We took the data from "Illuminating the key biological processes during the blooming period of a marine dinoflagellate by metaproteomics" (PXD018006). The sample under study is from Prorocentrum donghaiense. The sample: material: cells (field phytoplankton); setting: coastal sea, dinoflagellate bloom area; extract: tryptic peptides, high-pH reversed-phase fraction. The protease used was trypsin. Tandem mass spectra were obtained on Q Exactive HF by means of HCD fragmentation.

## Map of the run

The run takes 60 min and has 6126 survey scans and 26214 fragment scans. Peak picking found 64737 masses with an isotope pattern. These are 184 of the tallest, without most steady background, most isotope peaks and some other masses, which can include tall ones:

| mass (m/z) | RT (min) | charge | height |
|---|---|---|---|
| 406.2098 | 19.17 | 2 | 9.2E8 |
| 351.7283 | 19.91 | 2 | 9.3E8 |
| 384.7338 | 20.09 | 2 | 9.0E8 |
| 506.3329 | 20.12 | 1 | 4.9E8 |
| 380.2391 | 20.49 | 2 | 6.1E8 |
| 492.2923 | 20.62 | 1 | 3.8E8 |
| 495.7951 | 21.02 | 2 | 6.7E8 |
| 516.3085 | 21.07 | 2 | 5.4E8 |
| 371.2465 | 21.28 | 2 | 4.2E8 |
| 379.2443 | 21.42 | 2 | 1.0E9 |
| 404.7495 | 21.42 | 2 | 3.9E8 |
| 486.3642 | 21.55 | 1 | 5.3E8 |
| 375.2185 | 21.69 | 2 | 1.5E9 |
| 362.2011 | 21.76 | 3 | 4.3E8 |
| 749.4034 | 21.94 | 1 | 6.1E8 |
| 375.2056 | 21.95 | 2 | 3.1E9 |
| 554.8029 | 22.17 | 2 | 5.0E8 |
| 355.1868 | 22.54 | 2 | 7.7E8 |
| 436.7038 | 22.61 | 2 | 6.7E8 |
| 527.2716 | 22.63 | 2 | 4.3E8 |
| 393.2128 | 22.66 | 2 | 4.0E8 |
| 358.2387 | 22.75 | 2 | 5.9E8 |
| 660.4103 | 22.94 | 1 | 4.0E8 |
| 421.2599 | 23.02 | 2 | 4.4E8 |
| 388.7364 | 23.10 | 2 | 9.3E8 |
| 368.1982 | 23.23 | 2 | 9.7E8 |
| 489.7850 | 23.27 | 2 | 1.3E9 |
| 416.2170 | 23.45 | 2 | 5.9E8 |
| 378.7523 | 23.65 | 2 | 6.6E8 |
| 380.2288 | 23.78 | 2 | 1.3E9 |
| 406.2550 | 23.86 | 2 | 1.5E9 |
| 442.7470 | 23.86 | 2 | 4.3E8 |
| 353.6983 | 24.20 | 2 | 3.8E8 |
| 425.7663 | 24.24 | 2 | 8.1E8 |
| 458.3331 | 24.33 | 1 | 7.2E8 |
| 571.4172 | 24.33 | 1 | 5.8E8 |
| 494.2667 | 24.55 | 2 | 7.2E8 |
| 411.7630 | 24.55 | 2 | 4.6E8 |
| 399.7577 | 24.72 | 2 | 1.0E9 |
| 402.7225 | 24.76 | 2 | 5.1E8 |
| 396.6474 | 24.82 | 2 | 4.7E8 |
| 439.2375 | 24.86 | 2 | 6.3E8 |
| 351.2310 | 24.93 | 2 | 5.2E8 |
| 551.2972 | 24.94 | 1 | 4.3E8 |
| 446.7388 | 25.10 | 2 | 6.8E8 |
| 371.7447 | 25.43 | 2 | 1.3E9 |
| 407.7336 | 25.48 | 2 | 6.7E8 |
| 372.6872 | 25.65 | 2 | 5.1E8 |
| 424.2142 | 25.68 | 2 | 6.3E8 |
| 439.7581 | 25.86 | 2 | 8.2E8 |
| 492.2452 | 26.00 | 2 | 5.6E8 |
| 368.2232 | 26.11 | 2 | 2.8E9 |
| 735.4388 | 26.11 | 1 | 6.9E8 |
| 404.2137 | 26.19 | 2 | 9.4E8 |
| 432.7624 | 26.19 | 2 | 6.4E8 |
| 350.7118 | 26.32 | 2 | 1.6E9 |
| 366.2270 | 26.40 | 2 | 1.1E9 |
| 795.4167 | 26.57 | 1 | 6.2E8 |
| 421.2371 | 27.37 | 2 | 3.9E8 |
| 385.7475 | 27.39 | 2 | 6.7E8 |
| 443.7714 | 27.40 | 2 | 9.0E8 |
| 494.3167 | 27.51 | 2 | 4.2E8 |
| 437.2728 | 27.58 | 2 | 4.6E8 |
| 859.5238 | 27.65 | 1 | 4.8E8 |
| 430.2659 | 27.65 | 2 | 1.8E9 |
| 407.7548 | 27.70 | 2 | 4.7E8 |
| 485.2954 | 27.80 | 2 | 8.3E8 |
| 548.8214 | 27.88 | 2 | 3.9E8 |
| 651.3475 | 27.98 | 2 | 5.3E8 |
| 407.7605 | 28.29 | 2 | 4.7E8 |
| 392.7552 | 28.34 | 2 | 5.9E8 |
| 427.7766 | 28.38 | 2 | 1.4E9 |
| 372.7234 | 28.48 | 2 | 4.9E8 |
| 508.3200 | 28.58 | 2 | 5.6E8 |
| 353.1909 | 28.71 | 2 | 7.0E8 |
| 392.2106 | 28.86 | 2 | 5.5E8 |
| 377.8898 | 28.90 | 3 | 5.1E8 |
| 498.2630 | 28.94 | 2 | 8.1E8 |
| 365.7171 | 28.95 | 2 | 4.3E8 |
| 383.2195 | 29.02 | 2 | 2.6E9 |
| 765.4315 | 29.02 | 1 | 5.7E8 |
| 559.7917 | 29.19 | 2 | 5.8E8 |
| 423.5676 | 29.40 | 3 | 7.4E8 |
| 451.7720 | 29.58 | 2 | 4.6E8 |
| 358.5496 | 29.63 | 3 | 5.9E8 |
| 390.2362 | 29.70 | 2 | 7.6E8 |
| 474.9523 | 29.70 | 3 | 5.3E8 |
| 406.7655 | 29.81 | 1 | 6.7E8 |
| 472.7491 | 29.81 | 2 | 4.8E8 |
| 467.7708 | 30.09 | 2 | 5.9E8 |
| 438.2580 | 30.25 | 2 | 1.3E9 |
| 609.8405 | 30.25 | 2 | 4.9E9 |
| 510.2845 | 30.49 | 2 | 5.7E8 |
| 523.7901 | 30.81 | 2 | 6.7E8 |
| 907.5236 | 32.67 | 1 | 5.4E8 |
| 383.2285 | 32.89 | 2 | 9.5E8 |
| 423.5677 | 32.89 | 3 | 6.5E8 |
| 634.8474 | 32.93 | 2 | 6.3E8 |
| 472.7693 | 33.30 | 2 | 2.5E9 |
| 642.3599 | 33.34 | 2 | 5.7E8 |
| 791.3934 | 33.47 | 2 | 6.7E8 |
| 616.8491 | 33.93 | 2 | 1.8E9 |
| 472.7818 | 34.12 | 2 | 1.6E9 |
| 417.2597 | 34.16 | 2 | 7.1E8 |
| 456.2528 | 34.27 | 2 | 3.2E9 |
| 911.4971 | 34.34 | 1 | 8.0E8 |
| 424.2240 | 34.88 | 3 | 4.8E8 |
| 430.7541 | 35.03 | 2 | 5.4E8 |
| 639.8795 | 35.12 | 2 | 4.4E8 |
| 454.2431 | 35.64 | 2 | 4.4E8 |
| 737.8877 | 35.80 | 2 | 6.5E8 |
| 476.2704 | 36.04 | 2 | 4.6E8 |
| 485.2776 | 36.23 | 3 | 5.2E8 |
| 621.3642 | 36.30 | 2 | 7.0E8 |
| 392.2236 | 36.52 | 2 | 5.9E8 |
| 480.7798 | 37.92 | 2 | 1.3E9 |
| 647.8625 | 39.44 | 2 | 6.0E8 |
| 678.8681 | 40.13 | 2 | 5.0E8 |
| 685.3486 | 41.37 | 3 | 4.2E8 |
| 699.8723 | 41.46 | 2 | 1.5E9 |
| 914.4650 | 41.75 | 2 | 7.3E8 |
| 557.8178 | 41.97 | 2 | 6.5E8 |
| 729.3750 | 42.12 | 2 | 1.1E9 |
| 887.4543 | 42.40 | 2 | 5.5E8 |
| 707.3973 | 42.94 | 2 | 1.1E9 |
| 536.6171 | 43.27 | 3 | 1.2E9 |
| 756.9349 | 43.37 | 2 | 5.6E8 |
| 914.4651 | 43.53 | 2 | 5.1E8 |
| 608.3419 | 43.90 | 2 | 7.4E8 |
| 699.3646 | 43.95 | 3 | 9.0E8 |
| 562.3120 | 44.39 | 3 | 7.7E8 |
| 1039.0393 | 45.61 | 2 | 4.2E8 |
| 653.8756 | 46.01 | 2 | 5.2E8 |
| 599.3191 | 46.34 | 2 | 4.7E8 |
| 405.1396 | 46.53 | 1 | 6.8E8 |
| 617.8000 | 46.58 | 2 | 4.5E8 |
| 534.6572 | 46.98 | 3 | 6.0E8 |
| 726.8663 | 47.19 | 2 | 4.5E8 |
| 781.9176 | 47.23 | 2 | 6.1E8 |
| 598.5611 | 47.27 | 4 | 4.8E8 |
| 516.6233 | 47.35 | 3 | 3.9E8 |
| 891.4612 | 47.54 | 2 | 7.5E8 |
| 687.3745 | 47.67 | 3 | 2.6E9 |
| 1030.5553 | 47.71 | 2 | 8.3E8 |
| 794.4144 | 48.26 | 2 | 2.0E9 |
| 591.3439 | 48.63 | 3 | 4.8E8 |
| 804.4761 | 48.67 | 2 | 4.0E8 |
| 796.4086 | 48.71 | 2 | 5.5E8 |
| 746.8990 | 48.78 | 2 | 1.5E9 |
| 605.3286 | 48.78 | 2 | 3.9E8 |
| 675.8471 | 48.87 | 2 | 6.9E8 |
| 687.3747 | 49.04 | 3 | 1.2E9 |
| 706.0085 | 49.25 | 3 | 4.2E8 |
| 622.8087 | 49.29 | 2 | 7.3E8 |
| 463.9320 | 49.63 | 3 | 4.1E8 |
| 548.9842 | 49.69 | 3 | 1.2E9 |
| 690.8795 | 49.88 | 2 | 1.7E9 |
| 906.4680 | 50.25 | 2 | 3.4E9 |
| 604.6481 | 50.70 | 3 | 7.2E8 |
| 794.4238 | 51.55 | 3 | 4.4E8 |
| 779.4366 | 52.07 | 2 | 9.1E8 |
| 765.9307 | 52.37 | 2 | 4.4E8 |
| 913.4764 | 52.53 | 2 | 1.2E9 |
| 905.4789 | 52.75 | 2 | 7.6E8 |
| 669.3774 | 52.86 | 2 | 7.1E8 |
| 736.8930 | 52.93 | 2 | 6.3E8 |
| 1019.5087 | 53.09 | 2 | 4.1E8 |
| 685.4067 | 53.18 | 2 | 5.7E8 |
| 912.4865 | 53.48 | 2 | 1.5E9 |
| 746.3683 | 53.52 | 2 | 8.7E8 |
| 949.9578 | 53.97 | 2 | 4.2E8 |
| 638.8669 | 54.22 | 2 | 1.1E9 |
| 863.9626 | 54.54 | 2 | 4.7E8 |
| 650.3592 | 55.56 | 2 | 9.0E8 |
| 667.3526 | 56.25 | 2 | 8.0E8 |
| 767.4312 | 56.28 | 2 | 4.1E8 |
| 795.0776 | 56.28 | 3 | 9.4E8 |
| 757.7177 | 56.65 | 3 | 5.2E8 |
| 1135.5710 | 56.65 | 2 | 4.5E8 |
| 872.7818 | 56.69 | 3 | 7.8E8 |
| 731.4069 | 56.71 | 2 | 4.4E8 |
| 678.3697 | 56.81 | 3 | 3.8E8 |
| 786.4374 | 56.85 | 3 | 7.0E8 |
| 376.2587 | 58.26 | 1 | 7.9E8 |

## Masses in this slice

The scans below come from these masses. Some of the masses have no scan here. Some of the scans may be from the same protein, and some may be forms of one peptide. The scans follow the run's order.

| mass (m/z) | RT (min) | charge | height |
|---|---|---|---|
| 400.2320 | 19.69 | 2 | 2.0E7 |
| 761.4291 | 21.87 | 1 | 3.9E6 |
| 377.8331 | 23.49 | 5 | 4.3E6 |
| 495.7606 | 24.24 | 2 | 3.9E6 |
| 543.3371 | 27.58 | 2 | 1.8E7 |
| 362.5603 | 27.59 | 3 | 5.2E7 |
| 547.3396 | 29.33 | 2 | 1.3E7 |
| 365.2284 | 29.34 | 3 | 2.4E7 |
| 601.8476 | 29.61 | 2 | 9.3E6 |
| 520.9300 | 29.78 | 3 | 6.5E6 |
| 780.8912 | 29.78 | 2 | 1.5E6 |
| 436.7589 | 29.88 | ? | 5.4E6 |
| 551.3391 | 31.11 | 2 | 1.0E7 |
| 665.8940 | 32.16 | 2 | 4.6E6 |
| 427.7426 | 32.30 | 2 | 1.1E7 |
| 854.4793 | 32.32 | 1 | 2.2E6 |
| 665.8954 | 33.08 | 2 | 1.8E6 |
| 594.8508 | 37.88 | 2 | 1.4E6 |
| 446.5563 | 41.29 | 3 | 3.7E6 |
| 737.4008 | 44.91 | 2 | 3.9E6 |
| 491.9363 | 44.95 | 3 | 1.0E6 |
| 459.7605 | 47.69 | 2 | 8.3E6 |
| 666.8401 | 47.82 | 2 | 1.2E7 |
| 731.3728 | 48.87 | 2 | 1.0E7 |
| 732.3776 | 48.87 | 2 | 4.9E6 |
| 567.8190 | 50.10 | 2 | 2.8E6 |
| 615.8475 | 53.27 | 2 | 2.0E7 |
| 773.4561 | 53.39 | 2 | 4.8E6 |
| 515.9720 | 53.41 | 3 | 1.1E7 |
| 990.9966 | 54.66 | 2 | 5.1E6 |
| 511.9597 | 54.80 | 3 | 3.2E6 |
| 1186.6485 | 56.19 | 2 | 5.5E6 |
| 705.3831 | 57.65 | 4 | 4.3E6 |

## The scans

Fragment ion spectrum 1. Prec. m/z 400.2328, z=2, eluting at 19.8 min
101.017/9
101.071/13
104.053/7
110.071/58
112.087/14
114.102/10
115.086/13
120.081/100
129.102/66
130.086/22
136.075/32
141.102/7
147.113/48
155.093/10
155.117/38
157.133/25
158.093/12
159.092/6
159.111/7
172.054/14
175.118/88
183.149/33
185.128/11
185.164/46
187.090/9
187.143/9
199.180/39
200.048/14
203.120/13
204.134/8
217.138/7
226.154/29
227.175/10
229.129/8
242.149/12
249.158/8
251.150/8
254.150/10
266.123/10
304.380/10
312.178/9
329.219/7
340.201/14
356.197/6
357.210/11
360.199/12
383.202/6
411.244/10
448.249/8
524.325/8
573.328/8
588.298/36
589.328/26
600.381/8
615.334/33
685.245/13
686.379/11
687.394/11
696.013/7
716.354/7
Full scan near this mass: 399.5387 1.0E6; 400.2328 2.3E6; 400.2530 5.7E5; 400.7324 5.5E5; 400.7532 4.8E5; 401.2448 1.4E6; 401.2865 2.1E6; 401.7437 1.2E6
Ion assignments:
m/z 175.12: y1+
m/z 312.18: y2+
m/z 411.24: y3+
m/z 615.33: y5+
m/z 185.13: b2+
m/z 242.15: b3+
m/z 158.09: y1-NH3+
m/z 157.13: a2+
m/z 110.07: imm. H
m/z 112.09: imm. R-NH3
m/z 120.08: imm. F
Suggested sequence: LAGFVHR
Conf.: 0.80
Other candidates: none close

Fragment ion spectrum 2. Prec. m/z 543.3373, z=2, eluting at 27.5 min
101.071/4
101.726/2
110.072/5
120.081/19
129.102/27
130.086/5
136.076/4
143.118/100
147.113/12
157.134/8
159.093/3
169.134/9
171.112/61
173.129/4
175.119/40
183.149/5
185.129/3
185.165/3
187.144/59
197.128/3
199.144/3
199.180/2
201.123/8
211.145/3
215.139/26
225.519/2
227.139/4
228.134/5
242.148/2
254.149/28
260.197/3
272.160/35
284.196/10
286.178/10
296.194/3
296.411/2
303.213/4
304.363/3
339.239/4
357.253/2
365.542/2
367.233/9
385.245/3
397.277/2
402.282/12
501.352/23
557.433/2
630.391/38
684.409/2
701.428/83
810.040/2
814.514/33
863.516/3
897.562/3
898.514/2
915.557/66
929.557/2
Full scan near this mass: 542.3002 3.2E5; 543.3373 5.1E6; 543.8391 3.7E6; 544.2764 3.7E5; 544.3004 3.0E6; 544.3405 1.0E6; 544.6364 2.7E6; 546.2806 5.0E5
Ion assignments:
m/z 175.12: y1+
m/z 303.21: y2+
m/z 402.28: y3+
m/z 501.35: y4+
m/z 630.39: y5+
m/z 701.43: y6+
m/z 814.51: y7+
m/z 915.56: y8+
m/z 171.11: b2+
m/z 272.16: b3+
m/z 385.25: b4+
m/z 254.15: b3-H2O+
m/z 367.23: b4-H2O+
m/z 143.12: a2+
m/z 157.13: internal-LA-CO
m/z 173.13: internal-VT-CO
m/z 185.13: internal-LA
m/z 187.14: internal-TL-CO
m/z 197.13: internal-TL-H2O
m/z 199.14: internal-VV
m/z 201.12: internal-VT
m/z 215.14: internal-TL
Suggested sequence: AVTLAEVVKR
Conf.: 0.99
Other candidates: none close

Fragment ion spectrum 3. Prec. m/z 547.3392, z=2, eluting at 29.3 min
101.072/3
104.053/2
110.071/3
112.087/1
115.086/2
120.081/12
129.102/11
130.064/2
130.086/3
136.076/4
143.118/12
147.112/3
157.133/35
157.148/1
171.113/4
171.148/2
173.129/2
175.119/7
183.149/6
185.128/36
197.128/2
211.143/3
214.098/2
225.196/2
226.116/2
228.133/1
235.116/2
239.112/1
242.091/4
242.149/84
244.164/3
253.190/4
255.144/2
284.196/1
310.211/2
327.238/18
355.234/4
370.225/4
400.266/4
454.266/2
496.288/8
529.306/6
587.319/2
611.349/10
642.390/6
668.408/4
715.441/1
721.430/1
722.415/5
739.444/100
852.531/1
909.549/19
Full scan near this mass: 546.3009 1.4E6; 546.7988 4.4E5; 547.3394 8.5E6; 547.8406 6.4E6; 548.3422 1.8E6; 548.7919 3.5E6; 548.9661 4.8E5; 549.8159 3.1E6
Ion assignments:
m/z 147.11: y1+
m/z 244.16: y2+
m/z 400.27: y3+
m/z 529.31: y4+
m/z 642.39: y5+
m/z 739.44: y6+
m/z 370.23: y6++
m/z 852.53: y7+
m/z 909.55: y8+
m/z 185.13: b2+
m/z 242.15: b3+
m/z 355.23: b4+
m/z 129.10: y1-H2O+
m/z 130.09: y1-NH3+
m/z 721.43: y6-H2O+
m/z 722.42: y6-NH3+
m/z 157.13: a2+
m/z 327.24: a4+
m/z 143.12: internal-IG-CO
m/z 171.11: internal-IG
m/z 183.15: internal-LP-CO
m/z 211.14: internal-LP
m/z 284.20: internal-IGL
m/z 496.29: internal-PIER
m/z 112.09: imm. R-NH3
Suggested sequence: AIGLPIERPK
Conf.: 0.99
Other candidates: none close

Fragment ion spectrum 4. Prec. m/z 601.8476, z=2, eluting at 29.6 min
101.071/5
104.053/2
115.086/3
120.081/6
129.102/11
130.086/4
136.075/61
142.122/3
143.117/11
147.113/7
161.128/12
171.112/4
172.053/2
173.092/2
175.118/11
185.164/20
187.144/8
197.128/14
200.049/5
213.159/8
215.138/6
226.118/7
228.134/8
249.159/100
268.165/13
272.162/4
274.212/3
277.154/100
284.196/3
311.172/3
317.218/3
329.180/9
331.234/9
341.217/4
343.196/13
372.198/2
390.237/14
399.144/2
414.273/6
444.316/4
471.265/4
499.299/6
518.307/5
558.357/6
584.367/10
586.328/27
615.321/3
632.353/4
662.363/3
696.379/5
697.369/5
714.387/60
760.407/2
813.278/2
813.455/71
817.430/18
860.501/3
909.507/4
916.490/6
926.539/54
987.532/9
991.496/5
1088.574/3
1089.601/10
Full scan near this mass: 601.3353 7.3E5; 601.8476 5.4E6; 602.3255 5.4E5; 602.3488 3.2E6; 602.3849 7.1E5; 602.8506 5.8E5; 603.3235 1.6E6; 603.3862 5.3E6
Ion assignments:
m/z 343.20: y3+
m/z 499.30: y4+
m/z 586.33: y5+
m/z 714.39: y6+
m/z 813.46: y7+
m/z 926.54: y8+
m/z 1089.60: y9+
m/z 277.15: b2+
m/z 390.24: b3+
m/z 860.50: b7+
m/z 228.13: y2-H2O+
m/z 696.38: y6-H2O+
m/z 909.51: y8-NH3+
m/z 249.16: a2+
m/z 185.16: internal-IV-CO
m/z 213.16: internal-IV
m/z 226.12: internal-PQ
m/z 341.22: internal-IVQ
m/z 372.20: internal-QSR
m/z 471.27: internal-VQSR
m/z 101.07: imm. Q
m/z 136.08: imm. Y
Suggested sequence: IYIVQSRPQV
Conf.: 0.99
Other candidates: none close

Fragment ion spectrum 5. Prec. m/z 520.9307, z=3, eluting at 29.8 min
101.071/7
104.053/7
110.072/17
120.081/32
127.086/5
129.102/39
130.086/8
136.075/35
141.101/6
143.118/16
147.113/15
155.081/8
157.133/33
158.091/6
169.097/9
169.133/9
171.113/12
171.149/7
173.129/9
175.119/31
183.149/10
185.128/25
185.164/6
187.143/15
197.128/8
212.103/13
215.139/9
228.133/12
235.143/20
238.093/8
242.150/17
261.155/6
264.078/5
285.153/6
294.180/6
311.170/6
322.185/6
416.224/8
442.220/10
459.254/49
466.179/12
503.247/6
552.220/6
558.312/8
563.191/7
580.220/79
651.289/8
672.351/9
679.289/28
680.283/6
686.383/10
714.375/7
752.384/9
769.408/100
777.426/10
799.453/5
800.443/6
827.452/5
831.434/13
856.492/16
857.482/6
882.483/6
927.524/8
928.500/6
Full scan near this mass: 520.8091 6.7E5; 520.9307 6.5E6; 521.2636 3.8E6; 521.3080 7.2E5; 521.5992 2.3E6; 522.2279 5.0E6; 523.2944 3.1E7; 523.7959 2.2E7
Ion assignments:
m/z 175.12: y1+
m/z 322.19: y2+
m/z 558.31: y4+
m/z 672.35: y5+
m/z 769.41: y6+
m/z 882.48: y7+
m/z 238.09: b2+
m/z 466.18: b5+
m/z 580.22: b6+
m/z 679.29: b7+
m/z 158.09: y1-NH3+
m/z 442.22: y3-NH3+
m/z 752.38: y6-NH3+
m/z 563.19: b6-NH3+
m/z 212.10: internal-PN
m/z 311.17: internal-PNV
m/z 110.07: imm. H
m/z 120.08: imm. F
Suggested sequence: [Carbamyl]-GHGGNNVIPNVHFR
Conf.: 0.90
Other candidates: none close

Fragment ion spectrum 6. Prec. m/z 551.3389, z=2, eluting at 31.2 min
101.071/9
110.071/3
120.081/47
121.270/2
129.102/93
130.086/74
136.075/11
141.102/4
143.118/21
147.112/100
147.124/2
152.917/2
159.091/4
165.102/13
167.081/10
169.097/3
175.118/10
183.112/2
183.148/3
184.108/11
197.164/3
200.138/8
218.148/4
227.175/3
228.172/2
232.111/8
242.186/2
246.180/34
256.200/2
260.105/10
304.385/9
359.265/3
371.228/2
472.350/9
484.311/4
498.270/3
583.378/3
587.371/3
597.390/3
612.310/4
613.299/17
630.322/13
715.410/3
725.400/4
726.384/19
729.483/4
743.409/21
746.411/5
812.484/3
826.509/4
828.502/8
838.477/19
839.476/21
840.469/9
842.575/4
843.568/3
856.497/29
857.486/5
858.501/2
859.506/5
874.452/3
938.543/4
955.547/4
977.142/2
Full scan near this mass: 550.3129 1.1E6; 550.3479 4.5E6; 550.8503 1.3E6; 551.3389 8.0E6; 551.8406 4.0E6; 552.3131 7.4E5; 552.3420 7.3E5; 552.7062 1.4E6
Ion assignments:
m/z 147.11: y1+
m/z 246.18: y2+
m/z 359.27: y3+
m/z 472.35: y4+
m/z 587.37: y5+
m/z 729.48: y6+
m/z 842.58: y7+
m/z 260.11: b2+
m/z 630.32: b5+
m/z 743.41: b6+
m/z 856.50: b7+
m/z 955.55: b8+
m/z 129.10: y1-H2O+
m/z 130.09: y1-NH3+
m/z 228.17: y2-H2O+
m/z 498.27: b4-NH3+
m/z 612.31: b5-H2O+
m/z 613.30: b5-NH3+
m/z 725.40: b6-H2O+
m/z 726.38: b6-NH3+
m/z 838.48: b7-H2O+
m/z 839.48: b7-NH3+
m/z 938.54: b8-NH3+
m/z 101.07: a1+
m/z 232.11: a2+
m/z 715.41: a6+
m/z 828.50: a7+
m/z 227.18: internal-LL
m/z 256.20: internal-IK[Methyl]
m/z 371.23: internal-IK[Methyl]D
m/z 484.31: internal-IK[Methyl]DL
Suggested sequence: QMIK[Methyl]DLLVK
Conf.: 0.75
Other candidates: QMIKD[Methyl]LLVK, 0.10
Positional isomers that this scan does not fully resolve.

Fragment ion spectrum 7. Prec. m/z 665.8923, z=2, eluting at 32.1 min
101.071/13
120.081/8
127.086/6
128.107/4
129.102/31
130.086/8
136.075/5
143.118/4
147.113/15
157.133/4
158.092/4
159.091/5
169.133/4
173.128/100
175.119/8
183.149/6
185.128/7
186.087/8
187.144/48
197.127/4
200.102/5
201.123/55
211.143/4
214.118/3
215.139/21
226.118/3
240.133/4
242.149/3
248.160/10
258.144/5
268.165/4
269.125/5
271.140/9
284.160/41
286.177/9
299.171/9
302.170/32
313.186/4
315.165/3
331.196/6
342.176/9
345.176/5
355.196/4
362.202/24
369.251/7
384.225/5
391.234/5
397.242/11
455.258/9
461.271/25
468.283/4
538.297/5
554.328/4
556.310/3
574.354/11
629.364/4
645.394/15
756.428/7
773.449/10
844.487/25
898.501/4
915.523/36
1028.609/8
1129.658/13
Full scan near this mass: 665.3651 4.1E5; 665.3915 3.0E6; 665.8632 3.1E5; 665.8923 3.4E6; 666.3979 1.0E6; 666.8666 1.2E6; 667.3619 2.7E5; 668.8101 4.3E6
Ion assignments:
m/z 147.11: y1+
m/z 248.16: y2+
m/z 362.20: y3+
m/z 461.27: y4+
m/z 574.35: y5+
m/z 645.39: y6+
m/z 773.45: y7+
m/z 844.49: y8+
m/z 915.52: y9+
m/z 1028.61: y10+
m/z 1129.66: y11+
m/z 201.12: b2+
m/z 302.17: b3+
m/z 756.43: b8+
m/z 129.10: y1-H2O+
m/z 130.09: y1-NH3+
m/z 345.18: y3-NH3+
m/z 898.50: y9-NH3+
m/z 284.16: b3-H2O+
m/z 397.24: b4-H2O+
m/z 468.28: b5-H2O+
m/z 173.13: a2+
m/z 157.13: internal-IA-CO
m/z 185.13: internal-IA
m/z 187.14: internal-TI-CO
m/z 197.13: internal-TI-H2O
m/z 200.10: internal-AQ
m/z 214.12: internal-VN
m/z 215.14: internal-TI
m/z 268.17: internal-TIA-H2O
m/z 271.14: internal-AAQ
m/z 286.18: internal-TIA
m/z 313.19: internal-QAI
m/z 315.17: internal-VNT
m/z 342.18: internal-AAQA
m/z 384.23: internal-IAAQ
m/z 101.07: imm. Q
Suggested sequence: TVTIAAQAIVNTK at M+1
Conf.: 0.99
Other candidates: none close

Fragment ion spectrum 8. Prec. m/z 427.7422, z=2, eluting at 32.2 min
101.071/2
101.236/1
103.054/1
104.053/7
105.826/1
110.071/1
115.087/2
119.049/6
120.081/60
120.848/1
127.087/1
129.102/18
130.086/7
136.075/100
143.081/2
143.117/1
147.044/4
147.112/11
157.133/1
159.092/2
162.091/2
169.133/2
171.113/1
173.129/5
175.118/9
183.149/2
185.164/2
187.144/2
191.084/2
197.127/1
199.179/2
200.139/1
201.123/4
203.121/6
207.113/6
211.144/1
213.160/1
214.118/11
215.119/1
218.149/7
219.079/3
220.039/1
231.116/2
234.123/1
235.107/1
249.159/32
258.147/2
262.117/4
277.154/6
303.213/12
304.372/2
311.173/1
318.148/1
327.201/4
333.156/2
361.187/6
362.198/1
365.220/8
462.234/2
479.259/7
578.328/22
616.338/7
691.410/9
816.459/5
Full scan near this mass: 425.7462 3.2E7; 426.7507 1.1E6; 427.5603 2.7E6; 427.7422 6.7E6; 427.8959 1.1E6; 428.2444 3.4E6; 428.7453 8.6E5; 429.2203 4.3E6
Ion assignments:
m/z 147.11: y1+
m/z 218.15: y2+
m/z 365.22: y3+
m/z 479.26: y4+
m/z 578.33: y5+
m/z 691.41: y6+
m/z 277.15: b2+
m/z 129.10: y1-H2O+
m/z 130.09: y1-NH3+
m/z 200.14: y2-H2O+
m/z 201.12: y2-NH3+
m/z 462.23: y4-NH3+
m/z 249.16: a2+
m/z 185.16: internal-LV-CO
m/z 213.16: internal-LV
m/z 214.12: internal-VN
m/z 234.12: internal-NF-CO
m/z 262.12: internal-NF
m/z 327.20: internal-LVN
m/z 333.16: internal-NFA
m/z 361.19: internal-VNF
m/z 120.08: imm. F
m/z 136.08: imm. Y
Suggested sequence: YLVNFAK
Conf.: 0.95
Other candidates: none close

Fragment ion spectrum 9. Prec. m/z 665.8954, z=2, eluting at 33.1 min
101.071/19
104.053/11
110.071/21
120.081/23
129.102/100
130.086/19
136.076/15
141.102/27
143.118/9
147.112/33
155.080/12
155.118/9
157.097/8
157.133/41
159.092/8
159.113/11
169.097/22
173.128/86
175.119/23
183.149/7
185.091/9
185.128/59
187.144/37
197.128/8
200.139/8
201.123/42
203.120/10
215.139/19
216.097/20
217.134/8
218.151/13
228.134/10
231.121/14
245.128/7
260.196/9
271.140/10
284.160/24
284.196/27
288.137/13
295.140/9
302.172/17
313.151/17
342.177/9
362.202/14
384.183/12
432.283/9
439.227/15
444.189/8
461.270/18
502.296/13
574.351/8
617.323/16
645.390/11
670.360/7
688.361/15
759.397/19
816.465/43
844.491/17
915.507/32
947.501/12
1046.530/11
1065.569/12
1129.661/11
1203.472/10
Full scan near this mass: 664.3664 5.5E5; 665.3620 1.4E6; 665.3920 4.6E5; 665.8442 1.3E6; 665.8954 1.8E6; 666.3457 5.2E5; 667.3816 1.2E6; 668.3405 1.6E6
Ion assignments:
m/z 147.11: y1+
m/z 362.20: y3+
m/z 461.27: y4+
m/z 574.35: y5+
m/z 645.39: y6+
m/z 844.49: y8+
m/z 1129.66: y11+
m/z 201.12: b2+
m/z 302.17: b3+
m/z 129.10: y1-H2O+
m/z 130.09: y1-NH3+
m/z 284.16: b3-H2O+
m/z 173.13: a2+
m/z 271.14: internal-AAQ
m/z 284.20: internal-AIV
m/z 342.18: internal-AAQA
m/z 101.07: imm. Q
Suggested sequence: TVTIAAQAIVNTK at M+1
Conf.: 0.99
Other candidates: none close

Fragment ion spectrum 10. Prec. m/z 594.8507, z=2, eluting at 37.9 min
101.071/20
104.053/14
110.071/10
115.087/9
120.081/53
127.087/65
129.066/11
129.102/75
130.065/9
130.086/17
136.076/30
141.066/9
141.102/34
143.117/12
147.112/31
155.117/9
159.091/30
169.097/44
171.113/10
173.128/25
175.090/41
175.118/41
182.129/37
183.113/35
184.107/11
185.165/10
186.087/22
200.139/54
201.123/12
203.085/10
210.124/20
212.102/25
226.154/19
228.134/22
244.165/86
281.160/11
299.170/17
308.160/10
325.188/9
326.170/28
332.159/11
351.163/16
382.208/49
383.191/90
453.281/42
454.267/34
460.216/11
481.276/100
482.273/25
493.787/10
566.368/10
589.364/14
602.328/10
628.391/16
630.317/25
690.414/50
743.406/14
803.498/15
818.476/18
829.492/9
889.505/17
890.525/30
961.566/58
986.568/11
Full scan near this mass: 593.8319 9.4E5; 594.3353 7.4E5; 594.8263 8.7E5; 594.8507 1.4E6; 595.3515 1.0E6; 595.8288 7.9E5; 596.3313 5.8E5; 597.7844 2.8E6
Ion assignments:
m/z 175.12: y1+
m/z 589.36: y5+
m/z 690.41: y6+
m/z 803.50: y7+
m/z 890.53: y8+
m/z 961.57: y9+
m/z 228.13: b2+
m/z 299.17: b3+
m/z 210.12: b2-H2O+
m/z 281.16: b3-H2O+
m/z 481.28: b5-H2O+
m/z 101.07: a1+
m/z 200.14: a2+
Suggested sequence: QVASITSTLLR
Conf.: 0.95
Other candidates: none close

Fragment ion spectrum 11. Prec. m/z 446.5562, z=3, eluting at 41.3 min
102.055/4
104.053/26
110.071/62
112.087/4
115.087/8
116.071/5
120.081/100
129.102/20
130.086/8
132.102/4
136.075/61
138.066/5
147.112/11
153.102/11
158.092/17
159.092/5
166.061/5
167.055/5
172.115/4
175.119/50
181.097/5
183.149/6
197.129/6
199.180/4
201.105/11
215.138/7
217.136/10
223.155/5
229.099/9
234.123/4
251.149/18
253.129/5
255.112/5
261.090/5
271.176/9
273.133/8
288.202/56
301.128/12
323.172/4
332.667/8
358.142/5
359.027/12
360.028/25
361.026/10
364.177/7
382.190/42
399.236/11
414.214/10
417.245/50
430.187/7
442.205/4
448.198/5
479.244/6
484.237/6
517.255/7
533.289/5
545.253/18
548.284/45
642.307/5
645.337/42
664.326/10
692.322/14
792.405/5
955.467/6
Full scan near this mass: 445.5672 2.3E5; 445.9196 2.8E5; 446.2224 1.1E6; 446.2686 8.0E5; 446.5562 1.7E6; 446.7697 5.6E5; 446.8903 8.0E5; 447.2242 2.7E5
Ion assignments:
m/z 175.12: y1+
m/z 288.20: y2+
m/z 417.25: y3+
m/z 548.28: y4+
m/z 645.34: y5+
m/z 323.17: y5++
m/z 792.41: y6+
m/z 955.47: y7+
m/z 382.19: b3+
m/z 545.25: b4+
m/z 273.13: b4++
m/z 692.32: b5+
m/z 158.09: y1-NH3+
m/z 271.18: y2-NH3+
m/z 399.24: y3-H2O+
m/z 364.18: b3-H2O+
m/z 217.14: a2+
m/z 517.26: a4+
m/z 664.33: a5+
m/z 201.11: internal-PM-CO
m/z 223.16: internal-LH-CO
m/z 229.10: internal-PM
m/z 251.15: internal-LH
m/z 261.09: internal-ME
m/z 301.13: internal-HY
m/z 358.14: internal-PME
m/z 414.21: internal-LHY
m/z 448.20: internal-HYF
m/z 102.06: imm. E
m/z 104.05: imm. M
m/z 110.07: imm. H
m/z 112.09: imm. R-NH3
m/z 120.08: imm. F
m/z 136.08: imm. Y
Suggested sequence: MLHYFPMELR at M+1
Conf.: 0.99
Other candidates: none close

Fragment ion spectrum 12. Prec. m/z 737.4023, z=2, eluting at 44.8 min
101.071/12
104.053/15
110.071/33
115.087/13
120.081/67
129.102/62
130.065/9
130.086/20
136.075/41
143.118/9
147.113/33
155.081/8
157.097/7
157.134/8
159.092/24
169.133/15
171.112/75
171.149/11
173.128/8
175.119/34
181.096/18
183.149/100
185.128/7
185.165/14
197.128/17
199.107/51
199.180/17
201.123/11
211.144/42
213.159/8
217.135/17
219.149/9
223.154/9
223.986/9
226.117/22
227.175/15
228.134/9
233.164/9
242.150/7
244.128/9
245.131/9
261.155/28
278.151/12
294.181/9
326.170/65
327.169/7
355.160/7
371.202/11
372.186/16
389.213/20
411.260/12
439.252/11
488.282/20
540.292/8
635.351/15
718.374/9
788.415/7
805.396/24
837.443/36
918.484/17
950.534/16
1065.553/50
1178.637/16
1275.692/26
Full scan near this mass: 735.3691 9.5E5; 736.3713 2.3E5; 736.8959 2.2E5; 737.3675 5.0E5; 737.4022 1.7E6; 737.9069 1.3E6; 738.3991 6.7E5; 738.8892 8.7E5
Ion assignments:
m/z 147.11: y1+
m/z 261.16: y2+
m/z 389.21: y3+
m/z 488.28: y4+
m/z 635.35: y5+
m/z 837.44: y7+
m/z 950.53: y8+
m/z 1065.55: y9+
m/z 1178.64: y10+
m/z 1275.69: y11+
m/z 199.11: b2+
m/z 129.10: y1-H2O+
m/z 130.09: y1-NH3+
m/z 244.13: y2-NH3+
m/z 371.20: y3-H2O+
m/z 372.19: y3-NH3+
m/z 181.10: b2-H2O+
m/z 278.15: b3-H2O+
m/z 171.11: a2+
m/z 326.17: internal-PLD
m/z 439.25: internal-PLDL
m/z 101.07: imm. Q
m/z 120.08: imm. F
Suggested sequence: PTPLDLTTFVQNK
Conf.: 0.99
Other candidates: none close

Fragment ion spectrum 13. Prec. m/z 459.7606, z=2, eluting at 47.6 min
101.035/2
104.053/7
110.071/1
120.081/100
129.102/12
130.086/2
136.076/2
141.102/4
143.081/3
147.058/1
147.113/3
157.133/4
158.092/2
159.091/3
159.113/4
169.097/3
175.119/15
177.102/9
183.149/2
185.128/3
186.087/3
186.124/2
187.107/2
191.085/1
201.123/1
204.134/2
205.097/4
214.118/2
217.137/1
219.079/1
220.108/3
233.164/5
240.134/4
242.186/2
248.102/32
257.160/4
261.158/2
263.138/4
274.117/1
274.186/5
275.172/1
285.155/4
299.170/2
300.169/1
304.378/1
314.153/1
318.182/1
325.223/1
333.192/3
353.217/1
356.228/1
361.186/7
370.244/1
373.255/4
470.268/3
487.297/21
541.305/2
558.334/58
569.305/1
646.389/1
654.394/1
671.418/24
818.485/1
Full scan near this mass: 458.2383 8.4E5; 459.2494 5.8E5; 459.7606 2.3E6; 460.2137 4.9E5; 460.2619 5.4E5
Ion assignments:
m/z 175.12: y1+
m/z 274.19: y2+
m/z 373.26: y3+
m/z 487.30: y4+
m/z 558.33: y5+
m/z 671.42: y6+
m/z 818.49: y7+
m/z 101.04: b1+
m/z 248.10: b2+
m/z 361.19: b3+
m/z 158.09: y1-NH3+
m/z 257.16: y2-NH3+
m/z 356.23: y3-NH3+
m/z 470.27: y4-NH3+
m/z 541.31: y5-NH3+
m/z 654.39: y6-NH3+
m/z 220.11: a2+
m/z 333.19: a3+
m/z 157.13: internal-IA-CO
m/z 185.13: internal-IA
m/z 186.09: internal-AN
m/z 186.12: internal-NV-CO
m/z 214.12: internal-NV
m/z 233.16: internal-FI-CO
m/z 261.16: internal-FI
m/z 285.16: internal-ANV
m/z 299.17: internal-IAN
m/z 120.08: imm. F
Suggested sequence: [Carbamyl]-GFIANVVR
Conf.: 0.45
Other candidates: [Carbamyl]-GFLANVVR, 0.45
I/L variants: identical fragment masses.

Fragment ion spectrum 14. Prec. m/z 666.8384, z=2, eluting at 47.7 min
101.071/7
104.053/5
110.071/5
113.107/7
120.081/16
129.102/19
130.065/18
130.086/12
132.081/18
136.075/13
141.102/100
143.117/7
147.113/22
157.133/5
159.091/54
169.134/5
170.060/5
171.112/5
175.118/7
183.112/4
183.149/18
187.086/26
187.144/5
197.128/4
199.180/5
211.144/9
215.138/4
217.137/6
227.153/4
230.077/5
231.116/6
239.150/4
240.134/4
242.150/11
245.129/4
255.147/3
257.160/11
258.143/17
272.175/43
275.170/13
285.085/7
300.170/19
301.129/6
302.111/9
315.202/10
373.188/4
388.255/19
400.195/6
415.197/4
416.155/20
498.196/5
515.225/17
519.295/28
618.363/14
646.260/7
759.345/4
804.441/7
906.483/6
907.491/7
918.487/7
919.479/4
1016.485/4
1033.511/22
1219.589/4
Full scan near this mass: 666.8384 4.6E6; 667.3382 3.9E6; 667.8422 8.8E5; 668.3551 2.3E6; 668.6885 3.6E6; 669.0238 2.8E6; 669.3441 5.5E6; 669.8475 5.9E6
Ion assignments:
m/z 147.11: y1+
m/z 275.17: y2+
m/z 388.26: y3+
m/z 519.30: y4+
m/z 618.36: y5+
m/z 804.44: y6+
m/z 918.49: y7+
m/z 1033.51: y8+
m/z 1219.59: y9+
m/z 300.17: b2+
m/z 415.20: b3+
m/z 129.10: y1-H2O+
m/z 130.09: y1-NH3+
m/z 257.16: y2-H2O+
m/z 258.14: y2-NH3+
m/z 1016.49: y8-NH3+
m/z 272.18: a2+
m/z 373.19: internal-MLQ
m/z 400.20: internal-NWV
m/z 416.16: internal-WDN
m/z 515.23: internal-DNWV
m/z 101.07: imm. Q
m/z 104.05: imm. M
m/z 159.09: imm. W
Suggested sequence: LWDNWVMLQK
Conf.: 0.90
Other candidates: none close

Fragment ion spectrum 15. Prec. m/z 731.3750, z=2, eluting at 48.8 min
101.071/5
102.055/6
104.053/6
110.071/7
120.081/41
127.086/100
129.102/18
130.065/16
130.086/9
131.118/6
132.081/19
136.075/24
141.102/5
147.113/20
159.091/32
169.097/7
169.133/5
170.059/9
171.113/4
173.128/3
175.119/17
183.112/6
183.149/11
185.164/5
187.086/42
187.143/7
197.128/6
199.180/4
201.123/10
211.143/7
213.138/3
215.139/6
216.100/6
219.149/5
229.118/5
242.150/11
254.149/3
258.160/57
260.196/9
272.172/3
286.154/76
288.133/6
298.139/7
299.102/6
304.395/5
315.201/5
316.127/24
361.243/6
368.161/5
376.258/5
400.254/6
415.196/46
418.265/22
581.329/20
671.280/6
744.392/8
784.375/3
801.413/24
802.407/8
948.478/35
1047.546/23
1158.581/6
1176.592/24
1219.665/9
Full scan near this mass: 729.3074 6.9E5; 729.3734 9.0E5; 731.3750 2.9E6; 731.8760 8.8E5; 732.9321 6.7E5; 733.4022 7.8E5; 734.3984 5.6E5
Ion assignments:
m/z 147.11: y1+
m/z 260.20: y2+
m/z 361.24: y3+
m/z 418.27: y4+
m/z 581.33: y5+
m/z 744.39: y6+
m/z 801.41: y7+
m/z 948.48: y8+
m/z 1047.55: y9+
m/z 1176.59: y10+
m/z 286.15: b2+
m/z 415.20: b3+
m/z 129.10: y1-H2O+
m/z 130.09: y1-NH3+
m/z 400.25: y4-H2O+
m/z 1158.58: y10-H2O+
m/z 258.16: a2+
m/z 187.14: internal-TI-CO
m/z 197.13: internal-TI-H2O
m/z 201.12: internal-EV-CO
m/z 215.14: internal-TI
m/z 229.12: internal-EV
m/z 288.13: internal-WE-CO
m/z 316.13: internal-WE
m/z 368.16: internal-FGY
m/z 102.06: imm. E
m/z 120.08: imm. F
m/z 136.08: imm. Y
m/z 159.09: imm. W
Suggested sequence: VWEVFGYYGTIK
Conf.: 0.99
Other candidates: none close

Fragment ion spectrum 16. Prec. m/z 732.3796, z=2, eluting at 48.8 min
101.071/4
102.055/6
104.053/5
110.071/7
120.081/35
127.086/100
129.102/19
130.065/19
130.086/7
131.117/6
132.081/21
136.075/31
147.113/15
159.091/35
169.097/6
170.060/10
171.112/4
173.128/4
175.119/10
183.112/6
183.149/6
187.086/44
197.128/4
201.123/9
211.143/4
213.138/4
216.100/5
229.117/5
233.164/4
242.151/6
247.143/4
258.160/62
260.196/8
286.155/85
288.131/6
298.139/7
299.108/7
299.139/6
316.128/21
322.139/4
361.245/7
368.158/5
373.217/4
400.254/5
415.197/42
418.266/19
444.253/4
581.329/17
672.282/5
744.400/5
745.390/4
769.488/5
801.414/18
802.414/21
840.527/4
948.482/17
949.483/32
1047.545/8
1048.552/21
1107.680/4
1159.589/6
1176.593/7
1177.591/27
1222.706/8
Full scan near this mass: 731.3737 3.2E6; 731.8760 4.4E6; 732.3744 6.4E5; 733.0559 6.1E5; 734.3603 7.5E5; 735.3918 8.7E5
Ion assignments:
m/z 147.11: y1+
m/z 260.20: y2+
m/z 361.25: y3+
m/z 418.27: y4+
m/z 581.33: y5+
m/z 801.41: y7+
m/z 948.48: y8+
m/z 1047.55: y9+
m/z 1176.59: y10+
m/z 286.16: b2+
m/z 415.20: b3+
m/z 129.10: y1-H2O+
m/z 130.09: y1-NH3+
m/z 400.25: y4-H2O+
m/z 258.16: a2+
m/z 201.12: internal-EV-CO
m/z 229.12: internal-EV
m/z 247.14: internal-VF
m/z 316.13: internal-WE
m/z 322.14: internal-YGT
m/z 368.16: internal-FGY
m/z 102.06: imm. E
m/z 120.08: imm. F
m/z 136.08: imm. Y
m/z 159.09: imm. W
m/z 802.41: y7+ isotope
m/z 949.48: y8+ isotope
m/z 1048.55: y9+ isotope
m/z 1177.59: y10+ isotope
Suggested sequence: VWEVFGYYGTIK at M+2
Conf.: 0.99
Other candidates: none close

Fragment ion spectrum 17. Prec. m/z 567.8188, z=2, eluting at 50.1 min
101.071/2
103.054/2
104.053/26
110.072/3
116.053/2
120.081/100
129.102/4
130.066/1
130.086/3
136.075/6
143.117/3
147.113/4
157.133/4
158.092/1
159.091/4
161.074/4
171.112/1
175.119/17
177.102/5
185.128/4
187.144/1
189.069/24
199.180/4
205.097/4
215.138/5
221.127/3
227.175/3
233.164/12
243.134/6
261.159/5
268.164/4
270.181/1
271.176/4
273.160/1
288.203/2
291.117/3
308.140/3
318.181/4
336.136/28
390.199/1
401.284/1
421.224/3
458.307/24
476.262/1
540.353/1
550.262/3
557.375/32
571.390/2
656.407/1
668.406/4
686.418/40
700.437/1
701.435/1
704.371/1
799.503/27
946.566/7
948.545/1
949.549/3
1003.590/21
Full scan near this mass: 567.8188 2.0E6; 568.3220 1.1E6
Ion assignments:
m/z 175.12: y1+
m/z 288.20: y2+
m/z 401.28: y3+
m/z 458.31: y4+
m/z 557.38: y5+
m/z 686.42: y6+
m/z 799.50: y7+
m/z 946.57: y8+
m/z 1003.59: y9+
m/z 189.07: b2+
m/z 336.14: b3+
m/z 158.09: y1-NH3+
m/z 271.18: y2-NH3+
m/z 540.35: y5-NH3+
m/z 668.41: y6-H2O+
m/z 161.07: a2+
m/z 308.14: a3+
m/z 143.12: internal-GL-CO
m/z 171.11: internal-GL
m/z 177.10: internal-GF-CO
m/z 199.18: internal-LL-CO
m/z 205.10: internal-GF
m/z 215.14: internal-LE-CO
m/z 227.18: internal-LL
m/z 233.16: internal-FL-CO
m/z 243.13: internal-LE
m/z 261.16: internal-FL
m/z 270.18: internal-VGL
m/z 318.18: internal-GFL
m/z 390.20: internal-FLE
m/z 104.05: imm. M
m/z 120.08: imm. F
Suggested sequence: MGFLEVGLLR
Conf.: 0.99
Other candidates: none close

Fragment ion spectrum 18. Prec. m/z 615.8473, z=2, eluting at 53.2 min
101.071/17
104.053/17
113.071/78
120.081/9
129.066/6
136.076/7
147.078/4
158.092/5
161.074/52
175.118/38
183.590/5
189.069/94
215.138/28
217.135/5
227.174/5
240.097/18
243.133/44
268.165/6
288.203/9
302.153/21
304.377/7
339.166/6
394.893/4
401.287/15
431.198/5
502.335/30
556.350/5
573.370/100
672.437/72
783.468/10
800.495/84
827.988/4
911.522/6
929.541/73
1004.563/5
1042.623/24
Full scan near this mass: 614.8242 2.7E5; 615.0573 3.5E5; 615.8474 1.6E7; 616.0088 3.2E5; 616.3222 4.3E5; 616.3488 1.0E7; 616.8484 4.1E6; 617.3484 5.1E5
Ion assignments: no assignments
Suggested sequence: no peptide assigned

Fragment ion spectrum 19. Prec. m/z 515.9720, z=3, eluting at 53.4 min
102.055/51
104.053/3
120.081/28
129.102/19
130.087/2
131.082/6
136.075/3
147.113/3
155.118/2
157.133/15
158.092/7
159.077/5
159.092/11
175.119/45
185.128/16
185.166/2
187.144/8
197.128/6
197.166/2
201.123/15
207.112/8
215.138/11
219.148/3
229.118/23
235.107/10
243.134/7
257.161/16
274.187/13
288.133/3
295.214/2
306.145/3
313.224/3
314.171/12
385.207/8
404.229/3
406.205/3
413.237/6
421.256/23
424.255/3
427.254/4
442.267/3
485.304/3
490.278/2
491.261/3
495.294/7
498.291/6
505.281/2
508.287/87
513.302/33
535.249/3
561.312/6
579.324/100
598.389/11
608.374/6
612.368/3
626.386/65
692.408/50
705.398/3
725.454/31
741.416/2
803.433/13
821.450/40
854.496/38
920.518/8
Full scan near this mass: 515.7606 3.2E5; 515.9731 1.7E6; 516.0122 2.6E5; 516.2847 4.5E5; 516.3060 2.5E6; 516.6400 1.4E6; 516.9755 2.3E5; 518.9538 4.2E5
Ion assignments:
m/z 175.12: y1+
m/z 274.19: y2+
m/z 421.26: y3+
m/z 508.29: y4+
m/z 579.32: y5+
m/z 692.41: y6+
m/z 821.45: y7+
m/z 920.52: y8+
m/z 313.22: b3+
m/z 442.27: b4+
m/z 513.30: b5+
m/z 626.39: b6+
m/z 725.45: b7+
m/z 854.50: b8+
m/z 158.09: y1-NH3+
m/z 257.16: y2-NH3+
m/z 404.23: y3-NH3+
m/z 490.28: y4-H2O+
m/z 491.26: y4-NH3+
m/z 561.31: y5-H2O+
m/z 803.43: y7-H2O+
m/z 295.21: b3-H2O+
m/z 424.26: b4-H2O+
m/z 495.29: b5-H2O+
m/z 608.37: b6-H2O+
m/z 485.30: a5+
m/z 598.39: a6+
m/z 131.08: internal-AS-CO
m/z 157.13: internal-AL-CO
m/z 159.08: internal-AS
m/z 185.13: internal-AL
m/z 201.12: internal-VE-CO
m/z 207.11: internal-SF-CO
m/z 215.14: internal-LE-CO
m/z 229.12: internal-VE
m/z 235.11: internal-SF
m/z 243.13: internal-LE
m/z 288.13: internal-ASF-H2O
m/z 306.15: internal-ASF
m/z 314.17: internal-ALE
m/z 385.21: internal-ALEA
m/z 413.24: internal-EAIV
m/z 427.25: internal-LEAI
m/z 102.06: imm. E
m/z 120.08: imm. F
Suggested sequence: KALEAIVELASFVR
Conf.: 0.99
Other candidates: none close

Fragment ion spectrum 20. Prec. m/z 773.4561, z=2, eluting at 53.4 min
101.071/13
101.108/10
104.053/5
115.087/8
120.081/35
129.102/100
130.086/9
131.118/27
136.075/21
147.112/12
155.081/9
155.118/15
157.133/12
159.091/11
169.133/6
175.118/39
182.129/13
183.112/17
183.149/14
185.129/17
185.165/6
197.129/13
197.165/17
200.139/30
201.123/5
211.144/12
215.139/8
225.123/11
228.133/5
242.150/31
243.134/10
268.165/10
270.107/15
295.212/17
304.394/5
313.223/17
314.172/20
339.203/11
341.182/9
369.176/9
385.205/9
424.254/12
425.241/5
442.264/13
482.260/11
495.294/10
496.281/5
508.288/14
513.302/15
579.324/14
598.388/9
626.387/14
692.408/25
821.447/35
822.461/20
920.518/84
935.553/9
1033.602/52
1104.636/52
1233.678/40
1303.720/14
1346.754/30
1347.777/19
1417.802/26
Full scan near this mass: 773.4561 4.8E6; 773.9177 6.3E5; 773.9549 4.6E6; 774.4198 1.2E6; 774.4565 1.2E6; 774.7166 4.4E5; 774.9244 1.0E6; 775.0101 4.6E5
The same neutral mass as scan 19, in a different charge state and at about the same time. The peaks in common include that scan's b5+, b6+, y1+, y4+, y5+, y6+, y7+ and y8+.
Ion assignments:
m/z 175.12: y1+
m/z 508.29: y4+
m/z 579.32: y5+
m/z 692.41: y6+
m/z 821.45: y7+
m/z 920.52: y8+
m/z 1033.60: y9+
m/z 1104.64: y10+
m/z 1233.68: y11+
m/z 1346.75: y12+
m/z 1417.80: y13+
m/z 200.14: b2+
m/z 313.22: b3+
m/z 442.26: b4+
m/z 513.30: b5+
m/z 626.39: b6+
m/z 182.13: b2-H2O+
m/z 183.11: b2-NH3+
m/z 295.21: b3-H2O+
m/z 424.25: b4-H2O+
m/z 425.24: b4-NH3+
m/z 495.29: b5-H2O+
m/z 496.28: b5-NH3+
m/z 101.11: a1+
m/z 598.39: a6+
m/z 157.13: internal-AL-CO
m/z 185.13: internal-AL
m/z 215.14: internal-LE-CO
m/z 225.12: internal-LE-H2O
m/z 243.13: internal-LE
m/z 314.17: internal-ALE
m/z 385.21: internal-ALEA
m/z 120.08: imm. F
Suggested sequence: KALEAIVELASFVR
Conf.: 0.99
Other candidates: none close

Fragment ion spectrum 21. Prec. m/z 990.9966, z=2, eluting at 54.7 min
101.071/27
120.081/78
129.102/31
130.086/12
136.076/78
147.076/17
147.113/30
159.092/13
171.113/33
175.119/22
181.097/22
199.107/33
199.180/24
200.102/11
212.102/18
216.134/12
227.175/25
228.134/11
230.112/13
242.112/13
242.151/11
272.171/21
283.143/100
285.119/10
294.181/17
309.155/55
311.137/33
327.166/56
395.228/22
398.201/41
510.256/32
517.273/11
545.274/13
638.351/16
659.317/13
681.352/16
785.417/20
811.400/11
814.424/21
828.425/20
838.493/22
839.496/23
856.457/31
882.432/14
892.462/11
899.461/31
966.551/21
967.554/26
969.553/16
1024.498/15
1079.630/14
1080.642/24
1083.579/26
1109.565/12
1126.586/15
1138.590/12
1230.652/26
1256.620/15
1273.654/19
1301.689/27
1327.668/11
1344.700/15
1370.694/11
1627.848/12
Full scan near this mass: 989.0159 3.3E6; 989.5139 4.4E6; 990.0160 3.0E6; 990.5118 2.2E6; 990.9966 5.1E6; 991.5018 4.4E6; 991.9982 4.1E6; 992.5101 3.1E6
Ion assignments: no assignments
Suggested sequence: no reliable match

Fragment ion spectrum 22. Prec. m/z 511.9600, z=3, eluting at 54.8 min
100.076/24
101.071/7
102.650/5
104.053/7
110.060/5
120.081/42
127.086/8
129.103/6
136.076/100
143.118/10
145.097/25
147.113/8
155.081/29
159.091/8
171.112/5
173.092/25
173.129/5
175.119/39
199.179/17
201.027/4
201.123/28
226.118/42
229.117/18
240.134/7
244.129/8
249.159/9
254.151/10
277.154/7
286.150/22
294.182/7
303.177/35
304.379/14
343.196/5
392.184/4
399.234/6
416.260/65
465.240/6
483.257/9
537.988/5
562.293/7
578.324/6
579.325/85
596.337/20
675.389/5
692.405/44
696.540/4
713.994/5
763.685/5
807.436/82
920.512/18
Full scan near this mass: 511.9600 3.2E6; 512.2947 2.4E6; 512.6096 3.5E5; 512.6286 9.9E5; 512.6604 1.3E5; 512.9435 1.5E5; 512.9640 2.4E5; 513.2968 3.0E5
Ion assignments:
m/z 175.12: y1+
m/z 303.18: y2+
m/z 416.26: y3+
m/z 579.33: y4+
m/z 692.41: y5+
m/z 807.44: y6+
m/z 920.51: y7+
m/z 596.34: y10++
m/z 173.09: b2+
m/z 244.13: b3+
m/z 343.20: b4+
m/z 286.15: y2-NH3+
m/z 399.23: y3-NH3+
m/z 562.29: y4-NH3+
m/z 155.08: b2-H2O+
m/z 226.12: b3-H2O+
m/z 483.26: b6-H2O+
m/z 145.10: a2+
m/z 143.12: internal-AV-CO
m/z 171.11: internal-AV
m/z 201.12: internal-ID-CO
m/z 229.12: internal-ID
m/z 249.16: internal-LY-CO
m/z 277.15: internal-LY
m/z 101.07: imm. Q
m/z 136.08: imm. Y
Suggested sequence: ATAVGTLIDLYLQR
Conf.: 0.99
Other candidates: none close

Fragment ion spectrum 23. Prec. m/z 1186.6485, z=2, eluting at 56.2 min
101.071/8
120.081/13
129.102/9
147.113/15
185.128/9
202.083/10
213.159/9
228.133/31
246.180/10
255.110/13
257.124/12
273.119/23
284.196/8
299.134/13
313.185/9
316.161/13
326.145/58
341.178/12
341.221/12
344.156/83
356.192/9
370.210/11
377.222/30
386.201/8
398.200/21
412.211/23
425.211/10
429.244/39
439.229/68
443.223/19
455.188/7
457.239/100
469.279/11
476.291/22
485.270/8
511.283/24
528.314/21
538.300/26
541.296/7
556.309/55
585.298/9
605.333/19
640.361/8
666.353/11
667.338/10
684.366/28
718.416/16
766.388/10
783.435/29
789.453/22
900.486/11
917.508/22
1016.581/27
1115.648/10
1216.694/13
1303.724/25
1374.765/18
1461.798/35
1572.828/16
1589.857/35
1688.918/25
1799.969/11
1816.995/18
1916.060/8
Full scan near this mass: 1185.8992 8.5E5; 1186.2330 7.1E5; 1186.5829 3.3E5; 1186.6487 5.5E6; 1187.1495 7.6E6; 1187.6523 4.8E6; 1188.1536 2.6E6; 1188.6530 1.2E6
Ion assignments:
m/z 147.11: y1+
m/z 246.18: y2+
m/z 1303.72: y12+
m/z 1374.77: y13+
m/z 1461.80: y14+
m/z 1589.86: y15+
m/z 1688.92: y16+
m/z 1817.00: y17+
m/z 1916.06: y18+
m/z 202.08: b3+
m/z 273.12: b4+
m/z 344.16: b5+
m/z 457.24: b6+
m/z 556.31: b7+
m/z 684.37: b8+
m/z 783.44: b9+
m/z 129.10: y1-H2O+
m/z 1572.83: y15-NH3+
m/z 1799.97: y17-NH3+
m/z 900.49: y17-NH3++
m/z 255.11: b4-H2O+
m/z 326.15: b5-H2O+
m/z 439.23: b6-H2O+
m/z 538.30: b7-H2O+
m/z 666.35: b8-H2O+
m/z 667.34: b8-NH3+
m/z 316.16: a5+
m/z 429.24: a6+
m/z 528.31: a7+
m/z 185.13: internal-AL
m/z 213.16: internal-LV
m/z 228.13: internal-VQ
m/z 257.12: internal-GGAA
m/z 284.20: internal-ALV
m/z 313.19: internal-QAL
m/z 341.22: internal-LVQ
m/z 356.19: internal-QVQ
m/z 386.20: internal-VQSA
m/z 443.22: internal-QVQS
m/z 101.07: imm. Q
Suggested sequence: SGGAALVQVQSAGTVVQALE[Methyl]VM[Oxidation]VK
Conf.: 0.75
Other candidates: none close

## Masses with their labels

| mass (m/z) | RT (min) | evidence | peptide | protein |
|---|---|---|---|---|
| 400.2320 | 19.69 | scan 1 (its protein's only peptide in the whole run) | LAGFVHR (uncertain) | 4-hydroxy-3-methylbut-2-enyl diphosphate reductase (A0ABN9VJB6), if the peptide is right (rests on one peptide) |
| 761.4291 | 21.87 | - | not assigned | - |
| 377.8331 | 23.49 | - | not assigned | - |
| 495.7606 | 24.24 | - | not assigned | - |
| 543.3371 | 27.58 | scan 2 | AVTLAEVVKR | DNA/RNA-binding protein Alba-like domain-containing protein (A0ABN9QU43) |
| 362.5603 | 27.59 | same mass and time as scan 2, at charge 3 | AVTLAEVVKR | DNA/RNA-binding protein Alba-like domain-containing protein (A0ABN9QU43) |
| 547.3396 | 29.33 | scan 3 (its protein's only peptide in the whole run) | AIGLPIERPK | Citrate synthase (A0ABN9WCP8) (rests on one peptide) |
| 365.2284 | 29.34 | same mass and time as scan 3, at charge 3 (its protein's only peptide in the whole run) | AIGLPIERPK | Citrate synthase (A0ABN9WCP8) (rests on one peptide) |
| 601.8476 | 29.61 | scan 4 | IYIVQSRPQV | Pyruvate phosphate dikinase AMP/ATP-binding domain-containing protein (A0ABN9TKT4) |
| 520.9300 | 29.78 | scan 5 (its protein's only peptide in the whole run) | [Carbamyl]-GHGGNNVIPNVHFR | 60S ribosomal protein L13 (A0ABN9RSD9) (rests on one peptide) |
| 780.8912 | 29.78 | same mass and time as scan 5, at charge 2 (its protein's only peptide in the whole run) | [Carbamyl]-GHGGNNVIPNVHFR | 60S ribosomal protein L13 (A0ABN9RSD9) (rests on one peptide) |
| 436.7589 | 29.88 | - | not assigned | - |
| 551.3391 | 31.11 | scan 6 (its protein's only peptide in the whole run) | QMIK[Methyl]DLLVK (site uncertain) | Methyltransferase domain-containing protein (A0ABN9T3K1) (rests on one peptide) |
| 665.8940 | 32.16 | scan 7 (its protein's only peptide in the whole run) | TVTIAAQAIVNTK at M+1 | Uncharacterized protein (A0ABN9XZB0) (rests on one peptide) |
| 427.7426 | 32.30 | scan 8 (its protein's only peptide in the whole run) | YLVNFAK | DNA sliding clamp PCNA (A7YXC9) (rests on one peptide) |
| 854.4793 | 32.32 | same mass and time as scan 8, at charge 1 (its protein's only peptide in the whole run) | YLVNFAK | DNA sliding clamp PCNA (A7YXC9) (rests on one peptide) |
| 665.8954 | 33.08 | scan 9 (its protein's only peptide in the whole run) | TVTIAAQAIVNTK at M+1 | Uncharacterized protein (A0ABN9XZB0) (rests on one peptide) |
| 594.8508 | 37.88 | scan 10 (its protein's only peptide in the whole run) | QVASITSTLLR | SET domain-containing protein (A0ABN9SWW0) (rests on one peptide) |
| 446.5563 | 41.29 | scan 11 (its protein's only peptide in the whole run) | MLHYFPMELR at M+1 | Fe2OG dioxygenase domain-containing protein (A0ABN9SJC2) (rests on one peptide) |
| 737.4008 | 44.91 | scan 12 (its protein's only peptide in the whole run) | PTPLDLTTFVQNK | J domain-containing protein (A0ABN9Q731) (rests on one peptide) |
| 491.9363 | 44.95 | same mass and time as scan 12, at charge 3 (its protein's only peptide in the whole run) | PTPLDLTTFVQNK | J domain-containing protein (A0ABN9Q731) (rests on one peptide) |
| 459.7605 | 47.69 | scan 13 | [Carbamyl]-GFIANVVR (I or L uncertain) | ADP/ATP translocase (A0ABN9QYF4) |
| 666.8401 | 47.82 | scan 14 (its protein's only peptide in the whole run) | LWDNWVMLQK | Activator of Hsp90 ATPase N-terminal domain-containing protein (A0ABN9UQP5) (rests on one peptide) |
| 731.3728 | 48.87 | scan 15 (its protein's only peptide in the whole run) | VWEVFGYYGTIK | Uncharacterized protein (A0ABN9T482) (rests on one peptide) |
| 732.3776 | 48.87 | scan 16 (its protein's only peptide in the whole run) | VWEVFGYYGTIK at M+2 | Uncharacterized protein (A0ABN9T482) (rests on one peptide) |
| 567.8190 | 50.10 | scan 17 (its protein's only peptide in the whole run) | MGFLEVGLLR | Uncharacterized protein (A0ABN9SMG1) (rests on one peptide) |
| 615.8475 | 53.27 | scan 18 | not assigned | - |
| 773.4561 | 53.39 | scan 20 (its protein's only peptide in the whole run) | KALEAIVELASFVR | K Homology domain-containing protein (A0ABN9PUW9) (rests on one peptide) |
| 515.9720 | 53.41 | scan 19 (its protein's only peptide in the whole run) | KALEAIVELASFVR | K Homology domain-containing protein (A0ABN9PUW9) (rests on one peptide) |
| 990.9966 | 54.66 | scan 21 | not assigned | - |
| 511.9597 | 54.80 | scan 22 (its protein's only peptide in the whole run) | ATAVGTLIDLYLQR | Protein kinase domain-containing protein (A0ABN9XEV0) (rests on one peptide) |
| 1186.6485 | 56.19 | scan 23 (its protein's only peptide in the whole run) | SGGAALVQVQSAGTVVQALE[Methyl]VM[Oxidation]VK (uncertain) | Uncharacterized protein (A0ABN9TTR1), if the peptide is right (rests on one peptide) |
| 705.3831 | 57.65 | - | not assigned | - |